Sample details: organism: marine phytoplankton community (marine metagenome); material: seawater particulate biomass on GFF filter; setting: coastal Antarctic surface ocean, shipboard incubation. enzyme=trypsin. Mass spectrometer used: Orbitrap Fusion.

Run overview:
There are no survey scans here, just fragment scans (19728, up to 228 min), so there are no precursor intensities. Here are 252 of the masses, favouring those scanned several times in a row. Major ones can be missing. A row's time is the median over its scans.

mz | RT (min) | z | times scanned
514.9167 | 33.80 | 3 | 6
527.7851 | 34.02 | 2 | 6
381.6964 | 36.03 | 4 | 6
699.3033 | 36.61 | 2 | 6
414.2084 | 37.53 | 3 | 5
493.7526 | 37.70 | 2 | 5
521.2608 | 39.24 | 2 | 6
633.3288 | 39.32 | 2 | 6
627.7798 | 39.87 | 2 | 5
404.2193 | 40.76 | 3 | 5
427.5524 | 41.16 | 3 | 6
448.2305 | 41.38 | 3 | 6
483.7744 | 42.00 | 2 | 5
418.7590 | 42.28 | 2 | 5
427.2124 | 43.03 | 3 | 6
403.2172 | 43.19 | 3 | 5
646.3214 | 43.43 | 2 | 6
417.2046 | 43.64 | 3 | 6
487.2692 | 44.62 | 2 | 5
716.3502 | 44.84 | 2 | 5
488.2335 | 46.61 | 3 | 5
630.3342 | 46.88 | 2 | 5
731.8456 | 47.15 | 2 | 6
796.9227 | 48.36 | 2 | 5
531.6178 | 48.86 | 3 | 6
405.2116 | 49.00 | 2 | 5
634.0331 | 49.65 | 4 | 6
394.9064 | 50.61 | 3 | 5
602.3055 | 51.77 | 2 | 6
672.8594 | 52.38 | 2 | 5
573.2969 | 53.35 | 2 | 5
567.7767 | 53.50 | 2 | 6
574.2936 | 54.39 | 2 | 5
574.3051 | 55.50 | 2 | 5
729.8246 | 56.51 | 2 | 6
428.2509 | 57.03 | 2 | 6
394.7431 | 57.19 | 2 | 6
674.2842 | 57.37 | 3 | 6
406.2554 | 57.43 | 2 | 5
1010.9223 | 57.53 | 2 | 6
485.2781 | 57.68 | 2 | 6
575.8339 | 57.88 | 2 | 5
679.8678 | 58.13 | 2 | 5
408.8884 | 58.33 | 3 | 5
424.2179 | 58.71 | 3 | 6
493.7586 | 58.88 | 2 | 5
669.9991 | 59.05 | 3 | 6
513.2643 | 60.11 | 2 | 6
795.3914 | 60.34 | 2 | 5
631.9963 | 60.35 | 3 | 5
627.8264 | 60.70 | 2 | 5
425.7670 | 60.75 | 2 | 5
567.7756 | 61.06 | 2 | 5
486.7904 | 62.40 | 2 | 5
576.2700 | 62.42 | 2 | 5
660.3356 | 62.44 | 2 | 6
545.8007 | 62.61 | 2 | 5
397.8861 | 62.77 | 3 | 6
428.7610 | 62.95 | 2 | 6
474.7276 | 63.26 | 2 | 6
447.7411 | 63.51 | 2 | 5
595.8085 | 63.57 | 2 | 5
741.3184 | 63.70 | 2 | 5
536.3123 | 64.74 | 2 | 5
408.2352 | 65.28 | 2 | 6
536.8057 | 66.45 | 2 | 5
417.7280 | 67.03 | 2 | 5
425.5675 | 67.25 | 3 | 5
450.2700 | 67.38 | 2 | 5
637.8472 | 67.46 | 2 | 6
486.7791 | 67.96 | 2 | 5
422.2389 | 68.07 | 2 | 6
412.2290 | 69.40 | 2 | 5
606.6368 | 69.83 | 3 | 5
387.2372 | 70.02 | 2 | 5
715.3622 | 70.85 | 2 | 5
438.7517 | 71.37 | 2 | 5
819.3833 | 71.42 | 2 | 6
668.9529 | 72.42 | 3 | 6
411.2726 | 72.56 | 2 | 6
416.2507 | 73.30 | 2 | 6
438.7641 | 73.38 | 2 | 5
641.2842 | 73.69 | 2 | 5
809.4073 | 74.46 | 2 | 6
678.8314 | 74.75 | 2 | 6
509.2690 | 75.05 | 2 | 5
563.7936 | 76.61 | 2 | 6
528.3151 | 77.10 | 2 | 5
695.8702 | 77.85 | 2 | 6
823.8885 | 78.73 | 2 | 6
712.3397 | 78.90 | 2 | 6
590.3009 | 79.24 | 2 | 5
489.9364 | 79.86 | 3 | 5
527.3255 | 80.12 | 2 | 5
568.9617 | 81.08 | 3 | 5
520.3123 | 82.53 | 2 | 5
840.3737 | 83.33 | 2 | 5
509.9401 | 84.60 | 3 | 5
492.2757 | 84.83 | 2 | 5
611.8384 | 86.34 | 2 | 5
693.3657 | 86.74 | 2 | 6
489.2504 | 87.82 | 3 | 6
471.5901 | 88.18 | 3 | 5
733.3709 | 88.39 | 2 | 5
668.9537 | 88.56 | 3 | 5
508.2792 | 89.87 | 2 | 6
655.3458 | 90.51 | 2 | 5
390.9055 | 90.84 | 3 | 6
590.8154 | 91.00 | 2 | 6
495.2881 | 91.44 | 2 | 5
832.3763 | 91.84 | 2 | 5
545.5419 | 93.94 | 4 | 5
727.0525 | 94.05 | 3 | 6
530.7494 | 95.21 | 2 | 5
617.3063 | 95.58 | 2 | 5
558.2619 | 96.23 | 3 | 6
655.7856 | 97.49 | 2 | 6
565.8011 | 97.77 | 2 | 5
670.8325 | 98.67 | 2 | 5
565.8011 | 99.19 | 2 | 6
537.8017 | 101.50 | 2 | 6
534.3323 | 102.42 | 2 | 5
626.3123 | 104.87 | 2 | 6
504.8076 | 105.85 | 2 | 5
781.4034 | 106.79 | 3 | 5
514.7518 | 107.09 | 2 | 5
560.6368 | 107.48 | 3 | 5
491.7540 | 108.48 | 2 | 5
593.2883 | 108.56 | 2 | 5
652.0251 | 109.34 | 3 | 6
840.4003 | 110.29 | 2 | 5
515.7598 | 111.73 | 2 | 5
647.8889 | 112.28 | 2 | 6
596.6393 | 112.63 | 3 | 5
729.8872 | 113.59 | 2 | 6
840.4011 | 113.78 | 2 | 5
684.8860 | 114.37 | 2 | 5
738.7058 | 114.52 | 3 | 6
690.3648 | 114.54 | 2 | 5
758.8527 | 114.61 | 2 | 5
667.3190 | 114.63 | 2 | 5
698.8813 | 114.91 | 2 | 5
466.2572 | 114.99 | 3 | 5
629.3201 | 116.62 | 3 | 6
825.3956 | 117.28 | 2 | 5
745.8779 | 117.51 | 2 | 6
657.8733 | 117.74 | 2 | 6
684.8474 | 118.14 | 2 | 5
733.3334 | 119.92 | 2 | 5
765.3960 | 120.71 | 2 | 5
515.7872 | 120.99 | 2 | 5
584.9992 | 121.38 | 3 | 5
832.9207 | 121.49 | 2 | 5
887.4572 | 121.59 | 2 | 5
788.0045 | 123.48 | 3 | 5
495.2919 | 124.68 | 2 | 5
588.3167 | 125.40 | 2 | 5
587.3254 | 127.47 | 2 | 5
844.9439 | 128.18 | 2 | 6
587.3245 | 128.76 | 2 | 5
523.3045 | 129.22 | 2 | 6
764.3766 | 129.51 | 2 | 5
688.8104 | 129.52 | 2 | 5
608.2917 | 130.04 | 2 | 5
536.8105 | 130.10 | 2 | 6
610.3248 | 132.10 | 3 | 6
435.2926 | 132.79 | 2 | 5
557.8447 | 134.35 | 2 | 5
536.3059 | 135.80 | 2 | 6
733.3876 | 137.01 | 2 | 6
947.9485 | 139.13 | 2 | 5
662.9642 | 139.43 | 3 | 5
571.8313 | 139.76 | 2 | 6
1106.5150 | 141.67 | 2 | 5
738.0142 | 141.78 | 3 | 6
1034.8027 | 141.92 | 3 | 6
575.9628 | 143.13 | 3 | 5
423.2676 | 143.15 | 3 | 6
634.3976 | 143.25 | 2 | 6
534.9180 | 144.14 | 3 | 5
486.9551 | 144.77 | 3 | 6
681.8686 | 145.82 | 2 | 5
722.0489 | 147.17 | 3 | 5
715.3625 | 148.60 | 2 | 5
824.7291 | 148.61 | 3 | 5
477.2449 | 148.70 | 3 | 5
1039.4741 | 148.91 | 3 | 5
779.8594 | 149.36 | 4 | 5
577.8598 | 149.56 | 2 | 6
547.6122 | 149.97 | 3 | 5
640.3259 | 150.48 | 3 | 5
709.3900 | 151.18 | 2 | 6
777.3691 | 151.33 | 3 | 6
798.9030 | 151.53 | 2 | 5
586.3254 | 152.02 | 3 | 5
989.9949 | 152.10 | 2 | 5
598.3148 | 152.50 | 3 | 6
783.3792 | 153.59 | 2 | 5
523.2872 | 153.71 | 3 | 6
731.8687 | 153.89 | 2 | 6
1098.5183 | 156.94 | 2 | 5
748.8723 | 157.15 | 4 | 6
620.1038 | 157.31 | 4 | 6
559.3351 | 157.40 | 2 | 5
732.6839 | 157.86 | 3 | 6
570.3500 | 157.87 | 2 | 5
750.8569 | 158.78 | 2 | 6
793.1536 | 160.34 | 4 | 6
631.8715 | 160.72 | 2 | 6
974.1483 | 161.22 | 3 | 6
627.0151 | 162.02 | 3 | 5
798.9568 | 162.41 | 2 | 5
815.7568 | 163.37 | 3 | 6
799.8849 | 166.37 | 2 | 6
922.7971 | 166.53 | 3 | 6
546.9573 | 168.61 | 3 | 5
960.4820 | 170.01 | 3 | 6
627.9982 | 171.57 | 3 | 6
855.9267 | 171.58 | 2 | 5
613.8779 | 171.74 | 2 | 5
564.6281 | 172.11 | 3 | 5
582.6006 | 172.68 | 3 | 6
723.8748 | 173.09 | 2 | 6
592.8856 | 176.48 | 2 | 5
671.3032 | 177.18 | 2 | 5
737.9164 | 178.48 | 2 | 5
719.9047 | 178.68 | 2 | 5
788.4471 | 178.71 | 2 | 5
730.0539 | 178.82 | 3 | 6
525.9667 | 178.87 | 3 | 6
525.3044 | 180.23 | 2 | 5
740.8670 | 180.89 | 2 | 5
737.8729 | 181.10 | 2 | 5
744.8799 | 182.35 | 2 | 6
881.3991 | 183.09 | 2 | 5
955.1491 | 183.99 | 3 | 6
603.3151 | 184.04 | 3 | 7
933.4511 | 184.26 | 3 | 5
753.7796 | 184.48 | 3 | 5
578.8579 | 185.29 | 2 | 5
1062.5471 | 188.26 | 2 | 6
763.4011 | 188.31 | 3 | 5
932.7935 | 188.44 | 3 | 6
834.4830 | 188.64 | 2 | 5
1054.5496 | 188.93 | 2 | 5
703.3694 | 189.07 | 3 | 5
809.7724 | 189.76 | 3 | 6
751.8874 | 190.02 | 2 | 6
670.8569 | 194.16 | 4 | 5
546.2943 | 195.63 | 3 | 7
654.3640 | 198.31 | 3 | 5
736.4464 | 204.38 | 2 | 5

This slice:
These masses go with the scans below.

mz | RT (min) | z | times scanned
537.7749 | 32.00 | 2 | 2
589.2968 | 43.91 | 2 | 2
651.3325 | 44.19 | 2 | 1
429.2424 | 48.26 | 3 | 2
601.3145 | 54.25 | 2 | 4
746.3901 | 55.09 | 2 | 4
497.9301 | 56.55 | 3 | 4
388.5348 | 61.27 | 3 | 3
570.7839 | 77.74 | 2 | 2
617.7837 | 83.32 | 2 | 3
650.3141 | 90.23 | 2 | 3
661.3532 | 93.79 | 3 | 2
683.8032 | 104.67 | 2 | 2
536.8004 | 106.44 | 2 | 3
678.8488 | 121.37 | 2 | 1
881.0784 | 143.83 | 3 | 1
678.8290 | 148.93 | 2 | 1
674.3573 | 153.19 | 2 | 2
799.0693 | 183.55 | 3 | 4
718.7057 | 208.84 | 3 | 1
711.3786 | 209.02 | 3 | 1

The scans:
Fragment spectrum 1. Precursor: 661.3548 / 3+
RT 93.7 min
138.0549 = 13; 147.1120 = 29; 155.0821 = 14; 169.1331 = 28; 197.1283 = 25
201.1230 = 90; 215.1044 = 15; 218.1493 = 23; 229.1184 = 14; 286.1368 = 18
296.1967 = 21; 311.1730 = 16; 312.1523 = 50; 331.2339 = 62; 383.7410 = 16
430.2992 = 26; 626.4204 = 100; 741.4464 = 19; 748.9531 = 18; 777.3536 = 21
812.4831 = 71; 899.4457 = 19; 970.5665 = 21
Match: DLKPVDTENGTADPVVLAK
Match probability: 0.99
Matched peaks: [(626.4204, "y6"), (201.1230, "a2"), (812.4831, "y8"), (331.2339, "y3"), (312.1523, "internal PVD"), (147.1120, "y1"), (169.1331, "internal PV-CO"), (430.2992, "y4"), (197.1283, "internal PV"), (218.1493, "y2"), (296.1967, "internal PVV"), (741.4464, "y7"), (229.1184, "b2")]

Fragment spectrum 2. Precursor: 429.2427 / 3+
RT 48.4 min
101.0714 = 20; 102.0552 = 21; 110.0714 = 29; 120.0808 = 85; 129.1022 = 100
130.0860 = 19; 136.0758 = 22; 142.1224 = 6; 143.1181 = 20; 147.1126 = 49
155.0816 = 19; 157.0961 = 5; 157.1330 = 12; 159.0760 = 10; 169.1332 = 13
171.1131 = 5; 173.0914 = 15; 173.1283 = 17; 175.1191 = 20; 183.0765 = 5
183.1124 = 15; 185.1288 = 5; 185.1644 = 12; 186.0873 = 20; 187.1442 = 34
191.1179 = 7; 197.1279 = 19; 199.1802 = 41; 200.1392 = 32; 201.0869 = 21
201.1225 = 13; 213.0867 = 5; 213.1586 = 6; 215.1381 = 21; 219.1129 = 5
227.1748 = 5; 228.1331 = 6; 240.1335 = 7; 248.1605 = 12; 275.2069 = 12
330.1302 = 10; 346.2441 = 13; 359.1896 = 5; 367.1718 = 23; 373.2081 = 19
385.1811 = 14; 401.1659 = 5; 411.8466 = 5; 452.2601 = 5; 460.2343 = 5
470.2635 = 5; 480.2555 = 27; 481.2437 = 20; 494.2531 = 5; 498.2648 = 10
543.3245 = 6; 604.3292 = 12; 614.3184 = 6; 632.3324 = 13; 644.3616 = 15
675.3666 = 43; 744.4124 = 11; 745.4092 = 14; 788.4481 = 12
Match: QAANIIAEEAKK
Match probability: 0.99
Matched peaks: [(129.1022, "y1-H2O"), (147.1126, "y1"), (675.3666, "y6"), (480.2555, "b5-H2O"), (367.1718, "b4-H2O"), (102.0552, "Imm-E"), (481.2437, "b5-NH3"), (101.0714, "a1"), (130.0860, "y1-NH3"), (385.1811, "b4"), (346.2441, "y3"), (788.4481, "y7"), (604.3292, "y5"), (275.2069, "y2"), (330.1302, "internal AEE"), (498.2648, "b5"), (183.0765, "b2-NH3"), (401.1659, "internal AEEA")]

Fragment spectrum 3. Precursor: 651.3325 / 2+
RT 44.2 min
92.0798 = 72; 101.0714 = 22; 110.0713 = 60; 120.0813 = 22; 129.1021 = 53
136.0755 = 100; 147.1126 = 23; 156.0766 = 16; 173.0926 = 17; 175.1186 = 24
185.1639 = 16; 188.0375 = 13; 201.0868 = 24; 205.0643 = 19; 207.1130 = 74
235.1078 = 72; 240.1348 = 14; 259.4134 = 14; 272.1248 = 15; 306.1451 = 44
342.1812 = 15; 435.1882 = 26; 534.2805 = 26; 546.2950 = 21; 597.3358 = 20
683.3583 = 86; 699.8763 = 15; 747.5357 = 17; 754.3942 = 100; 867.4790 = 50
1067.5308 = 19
Match: YAAEIAHNVSAR
Match probability: 0.99
Matched peaks: [(136.0755, "Imm-Y"), (754.3942, "y7"), (683.3583, "y6"), (207.1130, "a2"), (235.1078, "b2"), (110.0713, "Imm-H"), (867.4790, "y8"), (306.1451, "b3"), (534.2805, "y10++"), (435.1882, "b4"), (201.0868, "internal AE"), (175.1186, "y1"), (546.2950, "y5"), (173.0926, "internal AE-CO"), (342.1812, "y6++"), (272.1248, "internal AAE")]

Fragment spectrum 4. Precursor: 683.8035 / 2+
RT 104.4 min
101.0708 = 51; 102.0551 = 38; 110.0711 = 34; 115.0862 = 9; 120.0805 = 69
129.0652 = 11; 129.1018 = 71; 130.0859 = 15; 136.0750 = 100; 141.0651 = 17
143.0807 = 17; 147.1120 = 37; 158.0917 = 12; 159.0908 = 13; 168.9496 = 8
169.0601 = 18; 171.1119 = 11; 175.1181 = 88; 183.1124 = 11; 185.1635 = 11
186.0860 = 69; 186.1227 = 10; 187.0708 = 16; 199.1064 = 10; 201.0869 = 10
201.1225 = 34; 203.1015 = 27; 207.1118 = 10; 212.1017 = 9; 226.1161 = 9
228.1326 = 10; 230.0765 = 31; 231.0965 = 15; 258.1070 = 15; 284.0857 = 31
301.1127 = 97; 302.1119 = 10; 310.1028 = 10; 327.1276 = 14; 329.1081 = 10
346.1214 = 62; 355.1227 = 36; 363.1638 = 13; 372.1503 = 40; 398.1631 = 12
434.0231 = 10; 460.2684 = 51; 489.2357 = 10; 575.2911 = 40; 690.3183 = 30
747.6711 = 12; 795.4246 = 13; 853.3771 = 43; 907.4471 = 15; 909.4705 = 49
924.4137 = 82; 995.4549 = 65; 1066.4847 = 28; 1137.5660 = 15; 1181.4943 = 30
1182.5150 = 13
Match: ANDAAAYDDWVR
Match probability: 0.99
Matched peaks: [(136.0750, "Imm-Y"), (301.1127, "b3"), (175.1181, "y1"), (924.4137, "y7"), (186.0860, "b2"), (995.4549, "y8"), (460.2684, "y3"), (853.3771, "y6"), (575.2911, "y4"), (372.1503, "b4"), (355.1227, "b4-NH3"), (284.0857, "b3-NH3"), (230.0765, "internal ND"), (690.3183, "y5"), (1066.4847, "y9"), (169.0601, "b2-NH3"), (143.0807, "internal AA"), (187.0708, "internal DA"), (258.1070, "internal DAA"), (159.0908, "Imm-W"), (158.0917, "a2"), (302.1119, "internal DW"), (115.0862, "internal AA-CO")]

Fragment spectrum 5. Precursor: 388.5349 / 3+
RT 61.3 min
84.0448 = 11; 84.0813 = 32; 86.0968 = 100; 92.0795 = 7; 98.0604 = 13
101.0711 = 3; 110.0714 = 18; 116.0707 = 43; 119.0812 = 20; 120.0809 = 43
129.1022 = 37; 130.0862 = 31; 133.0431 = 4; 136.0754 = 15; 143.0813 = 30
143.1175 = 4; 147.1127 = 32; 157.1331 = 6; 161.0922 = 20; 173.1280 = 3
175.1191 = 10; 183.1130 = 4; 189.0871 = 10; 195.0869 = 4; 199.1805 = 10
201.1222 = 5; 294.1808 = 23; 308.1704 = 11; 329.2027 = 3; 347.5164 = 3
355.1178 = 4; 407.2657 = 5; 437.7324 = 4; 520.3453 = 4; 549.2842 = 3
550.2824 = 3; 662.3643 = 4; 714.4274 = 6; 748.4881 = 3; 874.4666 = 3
Match: STTC(cam)GHLIFK
Match probability: 0.99
Matched peaks: [(86.0968, "Imm-L/I"), (120.0809, "Imm-F"), (129.1022, "y1-H2O"), (84.0813, "Imm-K-NH3"), (147.1127, "y1"), (130.0862, "y1-NH3"), (294.1808, "y2"), (161.0922, "a2"), (110.0714, "Imm-H"), (308.1704, "internal GHL"), (189.0871, "b2"), (714.4274, "y6"), (407.2657, "y3"), (133.0431, "Imm-C(cam)"), (437.7324, "y7++"), (195.0869, "internal GH"), (355.1178, "internal C(cam)GH"), (520.3453, "y4"), (874.4666, "y7"), (329.2027, "y5++")]

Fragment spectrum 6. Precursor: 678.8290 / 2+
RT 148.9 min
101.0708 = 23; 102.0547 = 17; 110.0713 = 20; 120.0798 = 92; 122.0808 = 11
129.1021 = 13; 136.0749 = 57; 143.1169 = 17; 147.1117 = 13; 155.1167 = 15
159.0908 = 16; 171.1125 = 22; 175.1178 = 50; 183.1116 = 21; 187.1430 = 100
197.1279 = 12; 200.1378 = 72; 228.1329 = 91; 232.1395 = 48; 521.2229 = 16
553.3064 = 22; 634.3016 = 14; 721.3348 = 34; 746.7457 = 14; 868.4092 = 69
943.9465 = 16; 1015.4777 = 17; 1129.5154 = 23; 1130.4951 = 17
Match: NLNFFSISSDGR
Match probability: 0.99
Matched peaks: [(120.0798, "Imm-F"), (228.1329, "b2"), (200.1378, "a2"), (868.4092, "y8"), (175.1178, "y1"), (232.1395, "y2"), (721.3348, "y7"), (1129.5154, "y10"), (1015.4777, "y9"), (521.2229, "y5"), (634.3016, "y6")]

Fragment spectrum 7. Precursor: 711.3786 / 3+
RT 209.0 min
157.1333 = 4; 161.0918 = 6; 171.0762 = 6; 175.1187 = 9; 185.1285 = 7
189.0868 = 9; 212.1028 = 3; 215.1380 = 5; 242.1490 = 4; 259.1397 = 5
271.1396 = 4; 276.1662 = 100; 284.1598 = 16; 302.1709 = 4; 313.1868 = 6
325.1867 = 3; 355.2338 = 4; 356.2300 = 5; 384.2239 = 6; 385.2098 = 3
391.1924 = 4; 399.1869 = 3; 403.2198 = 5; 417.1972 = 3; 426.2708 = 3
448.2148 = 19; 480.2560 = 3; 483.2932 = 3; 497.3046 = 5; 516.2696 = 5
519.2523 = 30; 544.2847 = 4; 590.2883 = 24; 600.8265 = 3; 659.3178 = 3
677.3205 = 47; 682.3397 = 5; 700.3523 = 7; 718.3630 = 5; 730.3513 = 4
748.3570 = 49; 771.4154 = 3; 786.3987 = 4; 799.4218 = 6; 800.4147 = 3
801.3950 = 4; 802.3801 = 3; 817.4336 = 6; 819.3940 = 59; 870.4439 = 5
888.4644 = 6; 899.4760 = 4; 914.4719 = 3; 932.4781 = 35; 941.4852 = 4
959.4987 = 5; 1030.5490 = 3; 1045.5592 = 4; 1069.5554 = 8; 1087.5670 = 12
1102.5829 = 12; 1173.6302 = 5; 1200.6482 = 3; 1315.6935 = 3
Match: STLTDSLVAAAGIIAASAAGDTR
Match probability: 0.99
Matched peaks: [(276.1662, "y2"), (819.3940, "y9"), (748.3570, "y8"), (677.3205, "y7"), (932.4781, "y10"), (519.2523, "y5"), (590.2883, "y6"), (448.2148, "y4"), (284.1598, "b3-H2O"), (1102.5829, "y12"), (1087.5670, "b12"), (189.0868, "b2"), (175.1187, "y1"), (1069.5554, "b12-H2O"), (700.3523, "b7-H2O"), (185.1285, "internal IA"), (888.4644, "b9"), (817.4336, "b8"), (313.1868, "internal VAAA"), (799.4218, "b8-H2O"), (161.0918, "a2"), (171.0762, "b2-H2O"), (718.3630, "b7"), (959.4987, "b10"), (1173.6302, "y13"), (215.1380, "internal TL"), (259.1397, "y2-NH3"), (403.2198, "b4"), (391.1924, "y3"), (1045.5592, "y11"), (271.1396, "internal AAAG"), (157.1333, "internal IA-CO"), (730.3513, "y8-H2O"), (355.2338, "internal LVAA"), (941.4852, "b10-H2O"), (302.1709, "b3"), (242.1490, "internal VAA"), (385.2098, "b4-H2O"), (1030.5490, "b11"), (914.4719, "y10-H2O"), (1315.6935, "y15"), (1200.6482, "b13"), (417.1972, "internal LTDS")]

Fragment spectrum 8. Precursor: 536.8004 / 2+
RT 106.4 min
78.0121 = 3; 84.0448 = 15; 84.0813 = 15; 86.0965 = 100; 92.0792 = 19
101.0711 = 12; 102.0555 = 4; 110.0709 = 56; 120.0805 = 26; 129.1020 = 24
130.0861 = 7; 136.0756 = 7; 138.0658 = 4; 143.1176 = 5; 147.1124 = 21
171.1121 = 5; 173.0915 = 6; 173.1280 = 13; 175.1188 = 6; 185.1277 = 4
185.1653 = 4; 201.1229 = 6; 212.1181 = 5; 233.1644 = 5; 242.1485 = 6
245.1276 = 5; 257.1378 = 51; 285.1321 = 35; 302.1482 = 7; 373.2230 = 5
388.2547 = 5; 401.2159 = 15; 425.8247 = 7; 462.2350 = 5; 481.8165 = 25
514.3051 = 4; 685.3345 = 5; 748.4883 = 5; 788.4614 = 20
Match: no peptide assigned

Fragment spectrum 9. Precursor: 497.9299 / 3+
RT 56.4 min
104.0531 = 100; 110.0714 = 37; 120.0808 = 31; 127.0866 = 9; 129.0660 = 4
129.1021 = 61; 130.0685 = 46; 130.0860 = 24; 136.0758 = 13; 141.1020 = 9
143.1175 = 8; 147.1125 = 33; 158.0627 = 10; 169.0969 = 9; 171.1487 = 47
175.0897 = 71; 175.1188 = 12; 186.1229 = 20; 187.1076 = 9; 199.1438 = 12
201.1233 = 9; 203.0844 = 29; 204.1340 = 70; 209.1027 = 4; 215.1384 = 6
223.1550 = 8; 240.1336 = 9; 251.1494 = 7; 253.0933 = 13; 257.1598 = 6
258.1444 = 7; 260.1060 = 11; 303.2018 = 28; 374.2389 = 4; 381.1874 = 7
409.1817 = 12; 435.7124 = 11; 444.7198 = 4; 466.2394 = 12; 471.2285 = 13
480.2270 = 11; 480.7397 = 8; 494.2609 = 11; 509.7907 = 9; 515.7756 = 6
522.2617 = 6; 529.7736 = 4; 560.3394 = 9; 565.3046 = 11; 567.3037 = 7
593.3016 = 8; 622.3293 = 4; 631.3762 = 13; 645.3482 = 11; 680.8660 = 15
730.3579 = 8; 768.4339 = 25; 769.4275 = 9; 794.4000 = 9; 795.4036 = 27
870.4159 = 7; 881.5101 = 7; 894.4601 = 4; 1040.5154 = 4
Match: MAGVDHIHAGTVVGK
Match probability: 0.99
Matched peaks: [(104.0531, "Imm-M"), (175.0897, "a2"), (204.1340, "y2"), (129.1021, "y1-H2O"), (171.1487, "internal VV-CO"), (110.0714, "Imm-H"), (147.1125, "y1"), (203.0844, "b2"), (303.2018, "y3"), (768.4339, "y8"), (130.0860, "y1-NH3"), (186.1229, "y2-H2O"), (680.8660, "y14++"), (253.0933, "internal DH"), (631.3762, "y7"), (409.1817, "internal GVDH"), (199.1438, "internal VV"), (645.3482, "y13++"), (260.1060, "b3"), (560.3394, "y6"), (240.1336, "internal GTV-H2O"), (187.1076, "y2-NH3"), (201.1233, "internal TV"), (509.7907, "y10++"), (223.1550, "internal HI-CO"), (251.1494, "internal HI"), (258.1444, "internal GTV"), (567.3037, "y11++"), (881.5101, "y9"), (129.0660, "internal AG"), (209.1027, "internal HA")]

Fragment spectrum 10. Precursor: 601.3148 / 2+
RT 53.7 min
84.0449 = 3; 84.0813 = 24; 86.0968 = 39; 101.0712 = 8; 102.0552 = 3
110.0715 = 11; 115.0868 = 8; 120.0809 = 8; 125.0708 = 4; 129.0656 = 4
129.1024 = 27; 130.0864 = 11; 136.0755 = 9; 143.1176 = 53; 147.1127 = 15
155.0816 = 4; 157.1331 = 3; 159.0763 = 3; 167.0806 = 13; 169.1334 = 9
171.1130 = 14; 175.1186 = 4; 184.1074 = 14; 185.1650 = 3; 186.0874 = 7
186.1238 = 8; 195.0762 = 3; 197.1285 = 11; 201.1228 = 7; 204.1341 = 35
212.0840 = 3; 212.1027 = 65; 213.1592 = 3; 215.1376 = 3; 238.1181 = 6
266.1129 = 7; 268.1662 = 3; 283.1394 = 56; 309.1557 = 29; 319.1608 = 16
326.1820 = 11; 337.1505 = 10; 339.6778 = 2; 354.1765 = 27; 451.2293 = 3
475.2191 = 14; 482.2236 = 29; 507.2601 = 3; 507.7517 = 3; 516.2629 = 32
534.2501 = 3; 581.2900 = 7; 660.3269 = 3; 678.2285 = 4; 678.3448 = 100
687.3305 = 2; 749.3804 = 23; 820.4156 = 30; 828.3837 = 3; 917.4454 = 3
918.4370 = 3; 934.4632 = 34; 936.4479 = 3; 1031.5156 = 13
Match: AVPNAAPVYDGK
Match probability: 0.99
Matched peaks: [(678.3448, "y6"), (212.1027, "internal PN"), (283.1394, "internal PNA"), (143.1176, "a2"), (204.1341, "y2"), (934.4632, "y9"), (516.2629, "y10++"), (820.4156, "y8"), (482.2236, "y4"), (129.1024, "y1-H2O"), (354.1765, "internal PNAA"), (84.0813, "Imm-K-NH3"), (749.3804, "y7"), (319.1608, "y3"), (147.1127, "y1"), (475.2191, "internal PVYD"), (184.1074, "internal PN-CO"), (171.1130, "b2"), (1031.5156, "y10"), (197.1285, "internal VP"), (130.0864, "y1-NH3"), (136.0755, "Imm-Y"), (169.1334, "internal VP-CO"), (186.1238, "y2-H2O"), (581.2900, "y5"), (186.0874, "internal NA"), (451.2293, "internal PNAAP"), (507.2601, "b6-NH3"), (268.1662, "b3"), (507.7517, "y10-NH3++"), (339.6778, "y6++")]

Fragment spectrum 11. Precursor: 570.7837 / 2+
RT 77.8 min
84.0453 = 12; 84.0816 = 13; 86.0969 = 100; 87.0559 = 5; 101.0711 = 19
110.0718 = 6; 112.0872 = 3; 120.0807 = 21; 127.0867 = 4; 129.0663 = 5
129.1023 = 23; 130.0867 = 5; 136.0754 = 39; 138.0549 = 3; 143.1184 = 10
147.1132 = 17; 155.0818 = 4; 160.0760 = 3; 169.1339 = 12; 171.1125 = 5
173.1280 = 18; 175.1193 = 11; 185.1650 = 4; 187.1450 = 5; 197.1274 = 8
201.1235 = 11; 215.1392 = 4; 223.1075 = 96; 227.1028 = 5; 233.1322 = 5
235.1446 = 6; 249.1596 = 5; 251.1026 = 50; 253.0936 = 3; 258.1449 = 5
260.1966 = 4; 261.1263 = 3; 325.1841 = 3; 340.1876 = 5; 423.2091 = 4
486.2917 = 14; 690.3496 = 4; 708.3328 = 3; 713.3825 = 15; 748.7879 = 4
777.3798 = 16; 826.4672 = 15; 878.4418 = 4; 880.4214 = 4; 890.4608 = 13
Match: SYLSGM(ox)PELK
Match probability: 0.99
Matched peaks: [(86.0969, "Imm-L/I"), (223.1075, "a2"), (251.1026, "b2"), (136.0754, "Imm-Y"), (129.1023, "y1-H2O"), (173.1280, "internal LS-CO"), (147.1132, "y1"), (777.3798, "y7"), (713.3825, "y7-CH4SO"), (826.4672, "y8-CH4SO"), (486.2917, "y4"), (84.0816, "Imm-K-NH3"), (890.4608, "y8"), (84.0453, "Imm-E-H2O"), (201.1235, "internal LS"), (340.1876, "internal PEL"), (130.0867, "y1-NH3"), (227.1028, "internal PE"), (258.1449, "internal LSG"), (690.3496, "y6"), (260.1966, "y2")]

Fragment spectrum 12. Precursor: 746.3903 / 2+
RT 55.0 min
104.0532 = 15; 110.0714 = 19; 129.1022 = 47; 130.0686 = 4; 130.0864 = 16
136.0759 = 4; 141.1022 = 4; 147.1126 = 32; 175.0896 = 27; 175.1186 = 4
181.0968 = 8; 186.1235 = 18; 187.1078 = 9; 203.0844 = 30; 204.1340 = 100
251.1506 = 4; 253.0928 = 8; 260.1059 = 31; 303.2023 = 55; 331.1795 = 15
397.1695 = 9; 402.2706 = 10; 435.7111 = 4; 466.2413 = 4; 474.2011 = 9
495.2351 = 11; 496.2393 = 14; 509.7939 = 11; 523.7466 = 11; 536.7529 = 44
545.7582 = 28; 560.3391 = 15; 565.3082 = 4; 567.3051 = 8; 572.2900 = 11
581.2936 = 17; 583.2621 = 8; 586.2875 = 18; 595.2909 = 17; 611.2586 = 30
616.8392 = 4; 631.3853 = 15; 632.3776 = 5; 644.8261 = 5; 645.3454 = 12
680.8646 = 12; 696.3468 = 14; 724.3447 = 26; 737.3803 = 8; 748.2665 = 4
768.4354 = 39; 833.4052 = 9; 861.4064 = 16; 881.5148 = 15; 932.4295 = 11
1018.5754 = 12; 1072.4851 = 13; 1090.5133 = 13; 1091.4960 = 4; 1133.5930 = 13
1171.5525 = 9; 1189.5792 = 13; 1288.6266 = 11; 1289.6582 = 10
Same neutral mass as scan 9, in a different charge state. Shared peaks include scan 9's y3, y6, y8, y9, y10++, y11++, y13++ and y14++.
Match: MAGVDHIHAGTVVGK
Match probability: 0.99
Matched peaks: [(204.1340, "y2"), (303.2023, "y3"), (129.1022, "y1-H2O"), (536.7529, "b11-H2O++"), (768.4354, "y8"), (147.1126, "y1"), (260.1059, "b3"), (611.2586, "b6"), (203.0844, "b2"), (545.7582, "b11++"), (175.0896, "a2"), (724.3447, "b7"), (110.0714, "Imm-H"), (586.2875, "b12-H2O++"), (186.1235, "y2-H2O"), (595.2909, "b12++"), (861.4064, "b8"), (130.0864, "y1-NH3"), (881.5148, "y9"), (104.0532, "Imm-M"), (560.3391, "y6"), (696.3468, "a7"), (1090.5133, "b11"), (1189.5792, "b12"), (1133.5930, "y11"), (1018.5754, "y10"), (645.3454, "y13++"), (680.8646, "y14++"), (932.4295, "b9"), (495.2351, "b10++"), (509.7939, "y10++"), (402.2706, "y4"), (187.1078, "y2-NH3"), (474.2011, "b5"), (833.4052, "a8"), (253.0928, "internal DH"), (583.2621, "a6"), (567.3051, "y11++"), (737.3803, "precursor-H2O++"), (644.8261, "b13++"), (616.8392, "y12++"), (251.1506, "internal HI")]

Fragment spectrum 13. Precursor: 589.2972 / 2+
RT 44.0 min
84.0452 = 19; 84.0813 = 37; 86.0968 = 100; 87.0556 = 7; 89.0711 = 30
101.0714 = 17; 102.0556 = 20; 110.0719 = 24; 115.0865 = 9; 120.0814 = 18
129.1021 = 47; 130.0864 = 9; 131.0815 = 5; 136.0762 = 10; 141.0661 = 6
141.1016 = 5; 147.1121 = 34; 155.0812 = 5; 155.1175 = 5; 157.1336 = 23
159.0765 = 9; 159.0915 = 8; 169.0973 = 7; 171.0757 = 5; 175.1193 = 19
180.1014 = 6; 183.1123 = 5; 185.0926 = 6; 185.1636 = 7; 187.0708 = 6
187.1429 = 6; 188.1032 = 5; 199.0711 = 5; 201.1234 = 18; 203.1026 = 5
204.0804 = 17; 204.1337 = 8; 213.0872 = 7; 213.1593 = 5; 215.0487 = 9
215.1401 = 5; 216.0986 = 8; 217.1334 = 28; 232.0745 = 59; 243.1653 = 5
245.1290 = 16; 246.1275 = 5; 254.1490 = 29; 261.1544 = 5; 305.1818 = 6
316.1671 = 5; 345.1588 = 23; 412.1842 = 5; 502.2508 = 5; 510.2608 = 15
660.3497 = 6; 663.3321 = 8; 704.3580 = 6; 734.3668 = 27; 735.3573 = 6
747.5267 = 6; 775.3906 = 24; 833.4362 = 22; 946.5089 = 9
Match: AC(cam)LVAADATTGK
Match probability: 0.99
Matched peaks: [(86.0968, "Imm-L/I"), (232.0745, "b2"), (129.1021, "y1-H2O"), (84.0813, "Imm-K-NH3"), (147.1121, "y1"), (734.3668, "y8"), (345.1588, "b3"), (833.4362, "y9"), (204.0804, "a2"), (130.0864, "y1-NH3"), (204.1337, "y2"), (663.3321, "y7"), (305.1818, "y3")]

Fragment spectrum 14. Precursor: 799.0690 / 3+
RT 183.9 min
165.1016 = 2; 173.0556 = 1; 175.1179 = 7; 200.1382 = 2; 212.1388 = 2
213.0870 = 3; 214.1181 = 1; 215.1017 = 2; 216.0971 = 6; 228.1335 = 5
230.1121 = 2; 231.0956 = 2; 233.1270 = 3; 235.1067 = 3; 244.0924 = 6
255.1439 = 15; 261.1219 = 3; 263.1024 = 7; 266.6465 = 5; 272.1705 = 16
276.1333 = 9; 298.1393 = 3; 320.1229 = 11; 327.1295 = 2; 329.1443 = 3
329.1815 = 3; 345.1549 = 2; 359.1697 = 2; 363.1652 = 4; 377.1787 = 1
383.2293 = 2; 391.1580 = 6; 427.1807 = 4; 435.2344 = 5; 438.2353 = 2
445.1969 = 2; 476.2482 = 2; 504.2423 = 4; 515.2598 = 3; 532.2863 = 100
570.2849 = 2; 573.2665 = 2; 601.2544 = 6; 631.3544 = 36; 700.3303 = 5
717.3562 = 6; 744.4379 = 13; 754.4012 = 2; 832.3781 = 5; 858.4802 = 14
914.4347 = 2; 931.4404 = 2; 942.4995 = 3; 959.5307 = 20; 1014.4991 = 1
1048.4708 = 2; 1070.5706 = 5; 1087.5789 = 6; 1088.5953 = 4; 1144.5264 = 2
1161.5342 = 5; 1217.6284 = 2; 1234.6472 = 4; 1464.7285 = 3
Match: FDGALNVDVTEFQTNLVPYPR
Match probability: 0.99
Matched peaks: [(532.2863, "y4"), (631.3544, "y5"), (959.5307, "y8"), (272.1705, "y2"), (255.1439, "y2-NH3"), (858.4802, "y7"), (744.4379, "y6"), (320.1229, "b3"), (276.1333, "internal FQ"), (175.1179, "y1"), (263.1024, "b2"), (717.3562, "b7"), (216.0971, "internal TN"), (391.1580, "b4"), (1087.5789, "y9"), (601.2544, "b6-NH3"), (244.0924, "internal DGA"), (1161.5342, "b11"), (228.1335, "internal LN"), (700.3303, "b7-NH3"), (435.2344, "y3"), (266.6465, "y4++"), (832.3781, "b8"), (1070.5706, "y9-NH3"), (363.1652, "a4"), (1234.6472, "y10"), (504.2423, "b5"), (233.1270, "internal PY-CO"), (213.0870, "internal TE-H2O"), (261.1219, "internal PY"), (1464.7285, "y12"), (329.1443, "internal NVD"), (515.2598, "y4-NH3"), (329.1815, "internal TNL"), (235.1067, "a2"), (942.4995, "y8-NH3"), (231.0956, "internal TE"), (215.1017, "internal VD"), (914.4347, "b9-NH3"), (476.2482, "a5"), (931.4404, "b9"), (200.1382, "internal LN-CO"), (1144.5264, "b11-NH3"), (359.1697, "internal FQT-H2O"), (230.1121, "internal QT"), (1217.6284, "y10-NH3"), (214.1181, "internal NV"), (1014.4991, "b10-H2O"), (173.0556, "internal DG"), (377.1787, "internal FQT")]

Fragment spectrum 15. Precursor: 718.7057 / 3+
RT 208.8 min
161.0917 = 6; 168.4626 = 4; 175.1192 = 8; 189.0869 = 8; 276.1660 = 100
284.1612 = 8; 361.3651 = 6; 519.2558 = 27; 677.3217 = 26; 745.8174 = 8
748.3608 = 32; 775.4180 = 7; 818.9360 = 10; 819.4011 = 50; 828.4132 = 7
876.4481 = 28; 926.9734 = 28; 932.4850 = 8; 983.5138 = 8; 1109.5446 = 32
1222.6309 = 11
Match: none found

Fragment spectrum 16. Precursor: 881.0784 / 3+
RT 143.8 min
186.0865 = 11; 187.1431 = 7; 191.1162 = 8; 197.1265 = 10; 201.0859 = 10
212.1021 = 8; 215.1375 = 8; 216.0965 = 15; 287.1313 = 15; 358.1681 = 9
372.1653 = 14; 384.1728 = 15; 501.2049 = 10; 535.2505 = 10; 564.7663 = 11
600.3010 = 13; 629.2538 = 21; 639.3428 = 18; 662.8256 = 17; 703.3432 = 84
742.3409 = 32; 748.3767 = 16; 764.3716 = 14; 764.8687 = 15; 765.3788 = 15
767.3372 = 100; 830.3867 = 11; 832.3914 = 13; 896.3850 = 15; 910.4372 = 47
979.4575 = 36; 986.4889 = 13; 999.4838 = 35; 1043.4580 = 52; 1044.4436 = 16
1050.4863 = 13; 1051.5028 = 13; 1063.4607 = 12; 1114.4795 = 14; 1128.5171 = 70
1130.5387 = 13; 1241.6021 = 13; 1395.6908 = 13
Match: AYHEQLSVAEITNSAFEPASM(ox)MAK
Match probability: 0.80
Matched peaks: [(1128.5171, "b10"), (910.4372, "b8-H2O"), (999.4838, "b9"), (742.3409, "b6"), (629.2538, "b5"), (662.8256, "b12-H2O++"), (372.1653, "b3"), (1241.6021, "b11"), (564.7663, "b10++"), (501.2049, "b4")]

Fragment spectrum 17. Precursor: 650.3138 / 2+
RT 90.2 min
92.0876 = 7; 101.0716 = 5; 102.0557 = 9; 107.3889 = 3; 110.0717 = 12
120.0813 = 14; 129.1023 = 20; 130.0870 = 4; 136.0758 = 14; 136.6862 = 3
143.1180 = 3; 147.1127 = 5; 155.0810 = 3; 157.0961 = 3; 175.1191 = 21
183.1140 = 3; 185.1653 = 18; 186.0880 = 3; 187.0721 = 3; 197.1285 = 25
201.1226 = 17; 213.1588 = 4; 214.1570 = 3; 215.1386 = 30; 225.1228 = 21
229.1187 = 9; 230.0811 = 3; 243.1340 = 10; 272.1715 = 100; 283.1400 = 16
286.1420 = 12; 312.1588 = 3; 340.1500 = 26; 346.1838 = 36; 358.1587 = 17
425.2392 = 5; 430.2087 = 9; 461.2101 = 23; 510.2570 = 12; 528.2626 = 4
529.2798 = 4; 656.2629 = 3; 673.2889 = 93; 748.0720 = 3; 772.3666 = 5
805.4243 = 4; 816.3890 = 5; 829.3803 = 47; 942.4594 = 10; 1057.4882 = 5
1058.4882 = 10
Match: ELDIGVPDDNGR
Match probability: 0.99
Matched peaks: [(673.2889, "y6"), (829.3803, "y8"), (346.1838, "y3"), (215.1386, "a2"), (340.1500, "b3-H2O"), (197.1285, "internal VP"), (461.2101, "y4"), (175.1191, "y1"), (225.1228, "b2-H2O"), (129.1023, "internal GV-CO"), (201.1226, "internal LD-CO"), (358.1587, "b3"), (286.1420, "internal DIG"), (510.2570, "b5-H2O"), (243.1340, "b2"), (942.4594, "y9"), (229.1187, "internal LD"), (102.0557, "a1"), (1057.4882, "y10"), (772.3666, "y7"), (528.2626, "b5"), (656.2629, "y6-NH3"), (157.0961, "internal GV")]

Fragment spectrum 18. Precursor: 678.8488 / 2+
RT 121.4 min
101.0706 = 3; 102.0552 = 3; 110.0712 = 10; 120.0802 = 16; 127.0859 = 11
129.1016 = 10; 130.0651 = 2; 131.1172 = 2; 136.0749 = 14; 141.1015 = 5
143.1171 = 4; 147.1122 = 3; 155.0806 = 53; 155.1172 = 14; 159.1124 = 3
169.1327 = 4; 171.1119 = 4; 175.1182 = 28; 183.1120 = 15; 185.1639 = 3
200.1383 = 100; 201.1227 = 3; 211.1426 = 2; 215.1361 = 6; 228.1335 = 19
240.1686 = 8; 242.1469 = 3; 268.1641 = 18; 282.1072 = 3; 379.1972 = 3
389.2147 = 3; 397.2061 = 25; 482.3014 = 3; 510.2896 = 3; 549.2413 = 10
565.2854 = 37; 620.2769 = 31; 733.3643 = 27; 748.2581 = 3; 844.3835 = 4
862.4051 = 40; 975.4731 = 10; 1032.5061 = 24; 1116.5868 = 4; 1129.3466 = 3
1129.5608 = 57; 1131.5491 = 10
Match: unknown

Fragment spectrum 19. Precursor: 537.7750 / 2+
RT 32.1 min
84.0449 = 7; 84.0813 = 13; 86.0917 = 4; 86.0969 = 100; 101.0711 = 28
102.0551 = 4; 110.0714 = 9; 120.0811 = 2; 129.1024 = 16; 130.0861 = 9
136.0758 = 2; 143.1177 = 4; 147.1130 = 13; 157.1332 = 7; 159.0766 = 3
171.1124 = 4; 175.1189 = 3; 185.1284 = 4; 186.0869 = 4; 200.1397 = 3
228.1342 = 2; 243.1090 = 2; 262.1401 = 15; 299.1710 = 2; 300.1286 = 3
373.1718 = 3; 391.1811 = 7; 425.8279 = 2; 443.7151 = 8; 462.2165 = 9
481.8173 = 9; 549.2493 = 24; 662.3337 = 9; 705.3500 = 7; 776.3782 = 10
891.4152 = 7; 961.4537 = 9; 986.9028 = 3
Match: LGQNLSAEDK
Match probability: 0.99
Matched peaks: [(86.0969, "Imm-L/I"), (101.0711, "Imm-Q"), (549.2493, "y5"), (129.1024, "y1-H2O"), (262.1401, "y2"), (84.0813, "Imm-K-NH3"), (147.1130, "y1"), (776.3782, "y7"), (961.4537, "y9"), (130.0861, "y1-NH3"), (462.2165, "y4"), (662.3337, "y6"), (443.7151, "y8-H2O++"), (84.0449, "Imm-E-H2O"), (391.1811, "y3"), (171.1124, "b2"), (102.0551, "Imm-E"), (143.1177, "a2"), (186.0869, "internal GQ"), (373.1718, "y3-H2O"), (300.1286, "internal GQN"), (200.1397, "internal NL-CO"), (159.0766, "internal SA"), (299.1710, "b3"), (228.1342, "internal NL"), (243.1090, "internal QN")]

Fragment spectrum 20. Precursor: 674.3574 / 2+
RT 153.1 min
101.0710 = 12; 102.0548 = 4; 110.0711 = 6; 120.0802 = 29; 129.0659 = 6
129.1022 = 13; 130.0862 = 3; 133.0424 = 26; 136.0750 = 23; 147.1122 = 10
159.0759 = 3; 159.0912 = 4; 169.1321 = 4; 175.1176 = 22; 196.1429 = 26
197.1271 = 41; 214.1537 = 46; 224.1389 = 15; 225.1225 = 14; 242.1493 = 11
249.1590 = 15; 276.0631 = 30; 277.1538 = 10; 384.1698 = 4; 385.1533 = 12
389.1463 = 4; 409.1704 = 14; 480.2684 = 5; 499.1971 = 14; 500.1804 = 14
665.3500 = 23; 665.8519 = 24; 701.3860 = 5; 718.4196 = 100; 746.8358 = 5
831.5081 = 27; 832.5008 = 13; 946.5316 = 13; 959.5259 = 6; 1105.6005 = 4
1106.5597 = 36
Match: QIC(cam)DIPSFLVR
Match probability: 0.99
Matched peaks: [(718.4196, "y6"), (214.1537, "a2"), (1106.5597, "y9"), (276.0631, "internal C(cam)D"), (120.0802, "Imm-F"), (831.5081, "y7"), (133.0424, "Imm-C(cam)"), (665.8519, "precursor-H2O++ 13C"), (665.3500, "precursor-H2O++"), (175.1176, "y1"), (224.1389, "b2-H2O"), (500.1804, "b4-NH3"), (499.1971, "b4-H2O"), (225.1225, "b2-NH3"), (946.5316, "y8"), (101.0710, "a1"), (385.1533, "b3-NH3"), (242.1493, "b2"), (701.3860, "y6-NH3"), (384.1698, "b3-H2O"), (389.1463, "internal IC(cam)D")]

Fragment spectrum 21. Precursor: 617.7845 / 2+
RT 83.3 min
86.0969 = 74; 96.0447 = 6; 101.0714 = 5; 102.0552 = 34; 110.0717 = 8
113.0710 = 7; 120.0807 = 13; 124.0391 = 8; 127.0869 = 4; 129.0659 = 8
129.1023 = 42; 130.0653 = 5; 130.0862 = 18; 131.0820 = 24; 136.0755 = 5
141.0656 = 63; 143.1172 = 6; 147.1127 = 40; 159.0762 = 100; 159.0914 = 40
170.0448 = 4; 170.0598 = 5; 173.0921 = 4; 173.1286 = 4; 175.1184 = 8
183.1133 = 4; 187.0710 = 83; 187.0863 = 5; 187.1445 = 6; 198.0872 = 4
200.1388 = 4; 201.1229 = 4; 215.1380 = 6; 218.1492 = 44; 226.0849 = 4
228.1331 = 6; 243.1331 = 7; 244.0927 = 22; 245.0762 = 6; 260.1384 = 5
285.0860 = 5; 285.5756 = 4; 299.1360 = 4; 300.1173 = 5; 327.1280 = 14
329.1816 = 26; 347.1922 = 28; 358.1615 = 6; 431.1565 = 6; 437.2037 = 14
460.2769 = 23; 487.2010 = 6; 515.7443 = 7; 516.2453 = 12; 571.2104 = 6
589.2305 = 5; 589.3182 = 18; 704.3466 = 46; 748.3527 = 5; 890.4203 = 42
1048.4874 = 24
Match: GEGTWDEIEAK
Match probability: 0.99
Matched peaks: [(159.0762, "a2"), (187.0710, "b2"), (86.0969, "Imm-L/I"), (704.3466, "y6"), (218.1492, "y2"), (129.1023, "y1-H2O"), (890.4203, "y7"), (147.1127, "y1"), (159.0914, "Imm-W"), (102.0552, "Imm-E"), (347.1922, "y3"), (329.1816, "y3-H2O"), (1048.4874, "y9"), (460.2769, "y4"), (244.0927, "b3"), (589.3182, "y5"), (130.0862, "y1-NH3"), (437.2037, "y7-NH3++"), (327.1280, "b4-H2O"), (515.7443, "y9-H2O++"), (243.1331, "internal EI"), (431.1565, "internal WDE"), (358.1615, "internal DEI"), (245.0762, "internal DE"), (215.1380, "internal EI-CO"), (487.2010, "internal DEIE"), (226.0849, "b3-H2O"), (201.1229, "y2-NH3"), (200.1388, "y2-H2O")]

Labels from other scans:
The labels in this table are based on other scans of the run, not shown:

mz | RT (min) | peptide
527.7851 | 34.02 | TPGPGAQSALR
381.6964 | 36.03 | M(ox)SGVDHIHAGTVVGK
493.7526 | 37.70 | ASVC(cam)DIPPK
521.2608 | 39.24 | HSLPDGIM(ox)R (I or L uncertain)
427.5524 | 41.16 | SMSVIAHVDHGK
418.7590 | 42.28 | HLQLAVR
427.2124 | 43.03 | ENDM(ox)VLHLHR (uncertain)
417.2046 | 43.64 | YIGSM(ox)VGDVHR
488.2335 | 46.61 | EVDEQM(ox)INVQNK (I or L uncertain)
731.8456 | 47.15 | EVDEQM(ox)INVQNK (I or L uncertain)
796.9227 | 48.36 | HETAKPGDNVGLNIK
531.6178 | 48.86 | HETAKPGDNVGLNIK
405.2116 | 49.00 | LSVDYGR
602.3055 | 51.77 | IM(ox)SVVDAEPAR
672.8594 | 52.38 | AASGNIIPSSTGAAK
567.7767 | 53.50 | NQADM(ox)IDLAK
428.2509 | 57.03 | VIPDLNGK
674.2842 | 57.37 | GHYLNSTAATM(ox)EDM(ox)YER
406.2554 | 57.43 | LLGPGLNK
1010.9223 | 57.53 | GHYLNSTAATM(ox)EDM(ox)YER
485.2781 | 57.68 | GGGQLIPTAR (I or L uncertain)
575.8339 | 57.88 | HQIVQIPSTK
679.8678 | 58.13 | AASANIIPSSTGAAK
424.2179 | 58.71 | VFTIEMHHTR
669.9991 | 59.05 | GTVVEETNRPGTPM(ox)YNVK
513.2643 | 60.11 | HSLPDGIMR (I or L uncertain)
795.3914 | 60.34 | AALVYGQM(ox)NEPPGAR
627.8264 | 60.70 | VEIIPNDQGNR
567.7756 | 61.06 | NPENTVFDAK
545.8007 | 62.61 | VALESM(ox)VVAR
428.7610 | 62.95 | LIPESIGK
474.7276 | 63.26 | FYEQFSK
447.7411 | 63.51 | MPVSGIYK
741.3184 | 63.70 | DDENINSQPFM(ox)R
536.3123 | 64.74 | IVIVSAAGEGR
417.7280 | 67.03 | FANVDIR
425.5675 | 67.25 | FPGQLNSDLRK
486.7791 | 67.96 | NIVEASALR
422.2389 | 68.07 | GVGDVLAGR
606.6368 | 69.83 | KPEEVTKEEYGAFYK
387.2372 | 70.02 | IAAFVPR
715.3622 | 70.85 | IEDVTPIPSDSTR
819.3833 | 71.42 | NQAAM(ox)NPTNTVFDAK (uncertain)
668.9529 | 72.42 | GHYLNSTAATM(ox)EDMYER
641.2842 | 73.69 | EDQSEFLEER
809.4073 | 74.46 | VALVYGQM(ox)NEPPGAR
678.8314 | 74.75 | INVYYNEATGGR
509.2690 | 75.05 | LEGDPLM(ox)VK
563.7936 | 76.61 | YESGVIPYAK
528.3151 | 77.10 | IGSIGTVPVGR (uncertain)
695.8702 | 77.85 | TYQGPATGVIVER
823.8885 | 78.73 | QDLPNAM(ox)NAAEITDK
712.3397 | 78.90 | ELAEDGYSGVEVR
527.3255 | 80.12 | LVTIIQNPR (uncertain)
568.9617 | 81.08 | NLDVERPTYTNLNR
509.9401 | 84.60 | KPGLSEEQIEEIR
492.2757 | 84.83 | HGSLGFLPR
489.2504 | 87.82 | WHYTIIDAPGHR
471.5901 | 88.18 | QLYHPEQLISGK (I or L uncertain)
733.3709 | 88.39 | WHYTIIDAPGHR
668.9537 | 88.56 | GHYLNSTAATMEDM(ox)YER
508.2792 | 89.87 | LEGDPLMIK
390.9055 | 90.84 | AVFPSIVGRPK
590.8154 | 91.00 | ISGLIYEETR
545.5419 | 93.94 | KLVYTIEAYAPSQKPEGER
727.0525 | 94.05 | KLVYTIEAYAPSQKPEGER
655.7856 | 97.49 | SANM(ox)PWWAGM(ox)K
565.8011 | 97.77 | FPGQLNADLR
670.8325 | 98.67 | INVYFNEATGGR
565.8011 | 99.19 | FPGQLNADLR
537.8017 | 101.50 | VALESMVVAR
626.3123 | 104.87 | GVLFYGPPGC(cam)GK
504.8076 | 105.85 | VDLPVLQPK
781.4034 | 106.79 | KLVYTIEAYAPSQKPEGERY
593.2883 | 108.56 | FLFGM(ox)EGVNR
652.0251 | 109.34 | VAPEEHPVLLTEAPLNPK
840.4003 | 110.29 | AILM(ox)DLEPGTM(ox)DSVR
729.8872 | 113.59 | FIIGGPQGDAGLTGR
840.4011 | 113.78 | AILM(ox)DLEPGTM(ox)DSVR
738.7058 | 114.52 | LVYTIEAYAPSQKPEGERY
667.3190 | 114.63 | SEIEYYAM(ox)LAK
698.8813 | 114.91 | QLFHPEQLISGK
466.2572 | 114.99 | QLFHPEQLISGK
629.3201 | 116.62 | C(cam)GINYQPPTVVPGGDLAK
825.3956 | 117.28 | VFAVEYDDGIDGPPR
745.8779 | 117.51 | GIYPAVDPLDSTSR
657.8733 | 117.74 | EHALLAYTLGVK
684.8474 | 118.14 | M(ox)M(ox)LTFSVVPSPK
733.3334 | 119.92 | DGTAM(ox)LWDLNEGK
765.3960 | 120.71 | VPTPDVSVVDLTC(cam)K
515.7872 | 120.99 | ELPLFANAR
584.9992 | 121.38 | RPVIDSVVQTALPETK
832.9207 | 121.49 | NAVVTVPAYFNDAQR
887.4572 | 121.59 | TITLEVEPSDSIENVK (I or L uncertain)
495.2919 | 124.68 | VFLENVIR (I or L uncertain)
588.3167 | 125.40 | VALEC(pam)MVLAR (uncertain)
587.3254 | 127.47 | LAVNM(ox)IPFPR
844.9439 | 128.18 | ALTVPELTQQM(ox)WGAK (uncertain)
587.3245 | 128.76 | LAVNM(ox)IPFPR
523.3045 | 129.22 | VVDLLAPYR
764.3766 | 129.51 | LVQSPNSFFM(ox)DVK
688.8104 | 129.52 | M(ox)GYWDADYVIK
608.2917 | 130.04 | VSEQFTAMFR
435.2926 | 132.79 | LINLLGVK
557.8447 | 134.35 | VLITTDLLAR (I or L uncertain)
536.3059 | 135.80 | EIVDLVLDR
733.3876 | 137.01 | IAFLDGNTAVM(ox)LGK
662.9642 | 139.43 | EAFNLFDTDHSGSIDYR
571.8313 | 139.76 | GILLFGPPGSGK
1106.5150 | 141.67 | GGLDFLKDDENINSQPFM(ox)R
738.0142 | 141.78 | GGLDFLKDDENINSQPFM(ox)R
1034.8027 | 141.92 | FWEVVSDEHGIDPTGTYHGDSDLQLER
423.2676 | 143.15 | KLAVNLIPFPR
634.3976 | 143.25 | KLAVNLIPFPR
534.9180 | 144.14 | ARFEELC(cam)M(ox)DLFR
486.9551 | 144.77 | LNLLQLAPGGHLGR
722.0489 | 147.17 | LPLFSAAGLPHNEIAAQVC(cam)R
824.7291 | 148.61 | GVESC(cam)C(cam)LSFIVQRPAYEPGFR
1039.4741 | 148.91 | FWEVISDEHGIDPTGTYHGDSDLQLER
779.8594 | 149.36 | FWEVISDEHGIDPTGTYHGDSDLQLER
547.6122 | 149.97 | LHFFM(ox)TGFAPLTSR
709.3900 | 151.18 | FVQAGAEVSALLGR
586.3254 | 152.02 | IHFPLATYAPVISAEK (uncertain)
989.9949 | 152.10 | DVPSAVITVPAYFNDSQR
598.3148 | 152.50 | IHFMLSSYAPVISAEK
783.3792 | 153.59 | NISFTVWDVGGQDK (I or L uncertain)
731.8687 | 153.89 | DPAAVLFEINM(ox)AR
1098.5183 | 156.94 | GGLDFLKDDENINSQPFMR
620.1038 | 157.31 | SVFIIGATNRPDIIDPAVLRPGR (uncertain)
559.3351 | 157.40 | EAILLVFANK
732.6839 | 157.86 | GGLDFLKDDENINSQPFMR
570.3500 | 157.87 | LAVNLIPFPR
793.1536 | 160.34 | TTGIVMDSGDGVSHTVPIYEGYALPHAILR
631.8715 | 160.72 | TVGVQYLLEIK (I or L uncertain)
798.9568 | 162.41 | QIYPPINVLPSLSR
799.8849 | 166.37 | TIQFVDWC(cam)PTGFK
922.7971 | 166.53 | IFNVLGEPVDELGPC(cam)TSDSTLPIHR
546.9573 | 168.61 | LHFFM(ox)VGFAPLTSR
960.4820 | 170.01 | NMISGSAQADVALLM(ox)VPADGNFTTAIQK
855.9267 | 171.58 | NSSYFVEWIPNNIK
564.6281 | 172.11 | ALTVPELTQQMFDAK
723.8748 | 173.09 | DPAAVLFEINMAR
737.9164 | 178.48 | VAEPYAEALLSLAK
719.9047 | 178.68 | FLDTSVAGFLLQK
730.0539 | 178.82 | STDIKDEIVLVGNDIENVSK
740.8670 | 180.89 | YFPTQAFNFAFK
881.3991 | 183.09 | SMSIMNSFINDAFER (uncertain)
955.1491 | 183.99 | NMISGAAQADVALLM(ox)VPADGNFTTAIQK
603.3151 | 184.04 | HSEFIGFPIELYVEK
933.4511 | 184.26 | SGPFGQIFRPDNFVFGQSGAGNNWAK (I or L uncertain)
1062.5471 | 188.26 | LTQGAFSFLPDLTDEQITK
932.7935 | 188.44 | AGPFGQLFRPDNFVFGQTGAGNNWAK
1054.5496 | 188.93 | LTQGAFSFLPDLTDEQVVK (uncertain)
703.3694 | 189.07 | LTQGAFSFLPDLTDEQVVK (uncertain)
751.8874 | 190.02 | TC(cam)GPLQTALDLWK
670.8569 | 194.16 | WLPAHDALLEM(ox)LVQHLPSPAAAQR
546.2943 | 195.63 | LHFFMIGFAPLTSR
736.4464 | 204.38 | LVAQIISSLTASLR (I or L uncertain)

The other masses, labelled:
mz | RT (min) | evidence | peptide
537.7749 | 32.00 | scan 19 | LGQNLSAEDK
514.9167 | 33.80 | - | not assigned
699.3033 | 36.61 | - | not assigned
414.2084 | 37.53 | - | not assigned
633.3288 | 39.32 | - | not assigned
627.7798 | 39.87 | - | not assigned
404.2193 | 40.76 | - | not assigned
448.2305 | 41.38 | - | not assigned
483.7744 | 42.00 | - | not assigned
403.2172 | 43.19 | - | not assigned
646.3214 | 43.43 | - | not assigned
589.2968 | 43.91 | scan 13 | AC(cam)LVAADATTGK
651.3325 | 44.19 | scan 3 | YAAEIAHNVSAR
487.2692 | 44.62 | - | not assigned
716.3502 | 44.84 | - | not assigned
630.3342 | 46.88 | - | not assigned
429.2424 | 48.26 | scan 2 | QAANIIAEEAKK
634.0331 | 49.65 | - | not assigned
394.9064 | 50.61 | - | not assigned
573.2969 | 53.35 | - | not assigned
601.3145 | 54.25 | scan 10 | AVPNAAPVYDGK
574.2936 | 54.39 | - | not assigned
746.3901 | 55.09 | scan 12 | MAGVDHIHAGTVVGK
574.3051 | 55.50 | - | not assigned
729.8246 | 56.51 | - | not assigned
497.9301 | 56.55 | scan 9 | MAGVDHIHAGTVVGK
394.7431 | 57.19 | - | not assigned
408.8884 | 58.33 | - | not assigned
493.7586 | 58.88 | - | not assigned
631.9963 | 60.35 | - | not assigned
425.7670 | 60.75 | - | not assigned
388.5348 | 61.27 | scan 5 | STTC(cam)GHLIFK
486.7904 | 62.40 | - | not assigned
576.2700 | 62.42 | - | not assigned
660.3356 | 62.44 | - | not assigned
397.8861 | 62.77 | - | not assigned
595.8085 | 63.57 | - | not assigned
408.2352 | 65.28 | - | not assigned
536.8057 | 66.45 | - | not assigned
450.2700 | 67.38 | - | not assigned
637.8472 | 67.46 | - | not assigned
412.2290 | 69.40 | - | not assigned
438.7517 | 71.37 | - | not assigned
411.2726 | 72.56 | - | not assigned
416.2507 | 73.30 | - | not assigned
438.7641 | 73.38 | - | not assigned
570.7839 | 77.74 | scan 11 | SYLSGM(ox)PELK
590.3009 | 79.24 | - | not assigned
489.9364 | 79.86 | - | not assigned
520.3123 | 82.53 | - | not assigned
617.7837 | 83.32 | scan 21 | GEGTWDEIEAK
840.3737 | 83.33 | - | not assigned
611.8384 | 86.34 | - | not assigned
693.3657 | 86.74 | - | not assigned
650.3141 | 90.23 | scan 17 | ELDIGVPDDNGR
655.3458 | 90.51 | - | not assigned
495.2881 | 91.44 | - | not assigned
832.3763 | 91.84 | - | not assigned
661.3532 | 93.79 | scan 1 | DLKPVDTENGTADPVVLAK
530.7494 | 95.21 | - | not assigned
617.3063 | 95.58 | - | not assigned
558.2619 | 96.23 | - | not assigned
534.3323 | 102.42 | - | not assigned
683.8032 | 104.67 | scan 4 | ANDAAAYDDWVR
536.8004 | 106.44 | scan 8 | not assigned
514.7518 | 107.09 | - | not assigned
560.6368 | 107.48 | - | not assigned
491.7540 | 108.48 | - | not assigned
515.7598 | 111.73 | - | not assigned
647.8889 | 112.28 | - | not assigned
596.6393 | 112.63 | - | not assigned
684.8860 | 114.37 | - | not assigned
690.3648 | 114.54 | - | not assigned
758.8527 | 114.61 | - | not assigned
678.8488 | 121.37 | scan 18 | not assigned
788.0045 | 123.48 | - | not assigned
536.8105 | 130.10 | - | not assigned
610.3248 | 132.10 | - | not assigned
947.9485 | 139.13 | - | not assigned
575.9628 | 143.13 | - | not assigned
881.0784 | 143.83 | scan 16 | AYHEQLSVAEITNSAFEPASM(ox)MAK (uncertain)
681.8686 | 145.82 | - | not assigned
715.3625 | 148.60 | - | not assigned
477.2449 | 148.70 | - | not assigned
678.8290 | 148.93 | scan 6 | NLNFFSISSDGR
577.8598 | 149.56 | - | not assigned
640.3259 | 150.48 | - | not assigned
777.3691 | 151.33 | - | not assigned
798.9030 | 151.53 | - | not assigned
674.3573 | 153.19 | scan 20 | QIC(cam)DIPSFLVR
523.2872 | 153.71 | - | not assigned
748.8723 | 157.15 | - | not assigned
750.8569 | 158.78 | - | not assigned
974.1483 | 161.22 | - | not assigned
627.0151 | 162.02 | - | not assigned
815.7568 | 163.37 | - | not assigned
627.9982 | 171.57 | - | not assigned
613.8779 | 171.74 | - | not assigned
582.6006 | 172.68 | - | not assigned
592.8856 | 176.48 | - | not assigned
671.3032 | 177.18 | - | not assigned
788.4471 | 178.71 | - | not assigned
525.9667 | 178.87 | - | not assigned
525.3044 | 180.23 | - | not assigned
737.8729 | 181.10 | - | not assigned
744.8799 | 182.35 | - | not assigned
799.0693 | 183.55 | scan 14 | FDGALNVDVTEFQTNLVPYPR
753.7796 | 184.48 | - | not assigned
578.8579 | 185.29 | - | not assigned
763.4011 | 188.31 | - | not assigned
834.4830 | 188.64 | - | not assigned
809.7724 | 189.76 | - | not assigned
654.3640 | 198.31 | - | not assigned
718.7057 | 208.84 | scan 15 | not assigned
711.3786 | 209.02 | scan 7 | STLTDSLVAAAGIIAASAAGDTR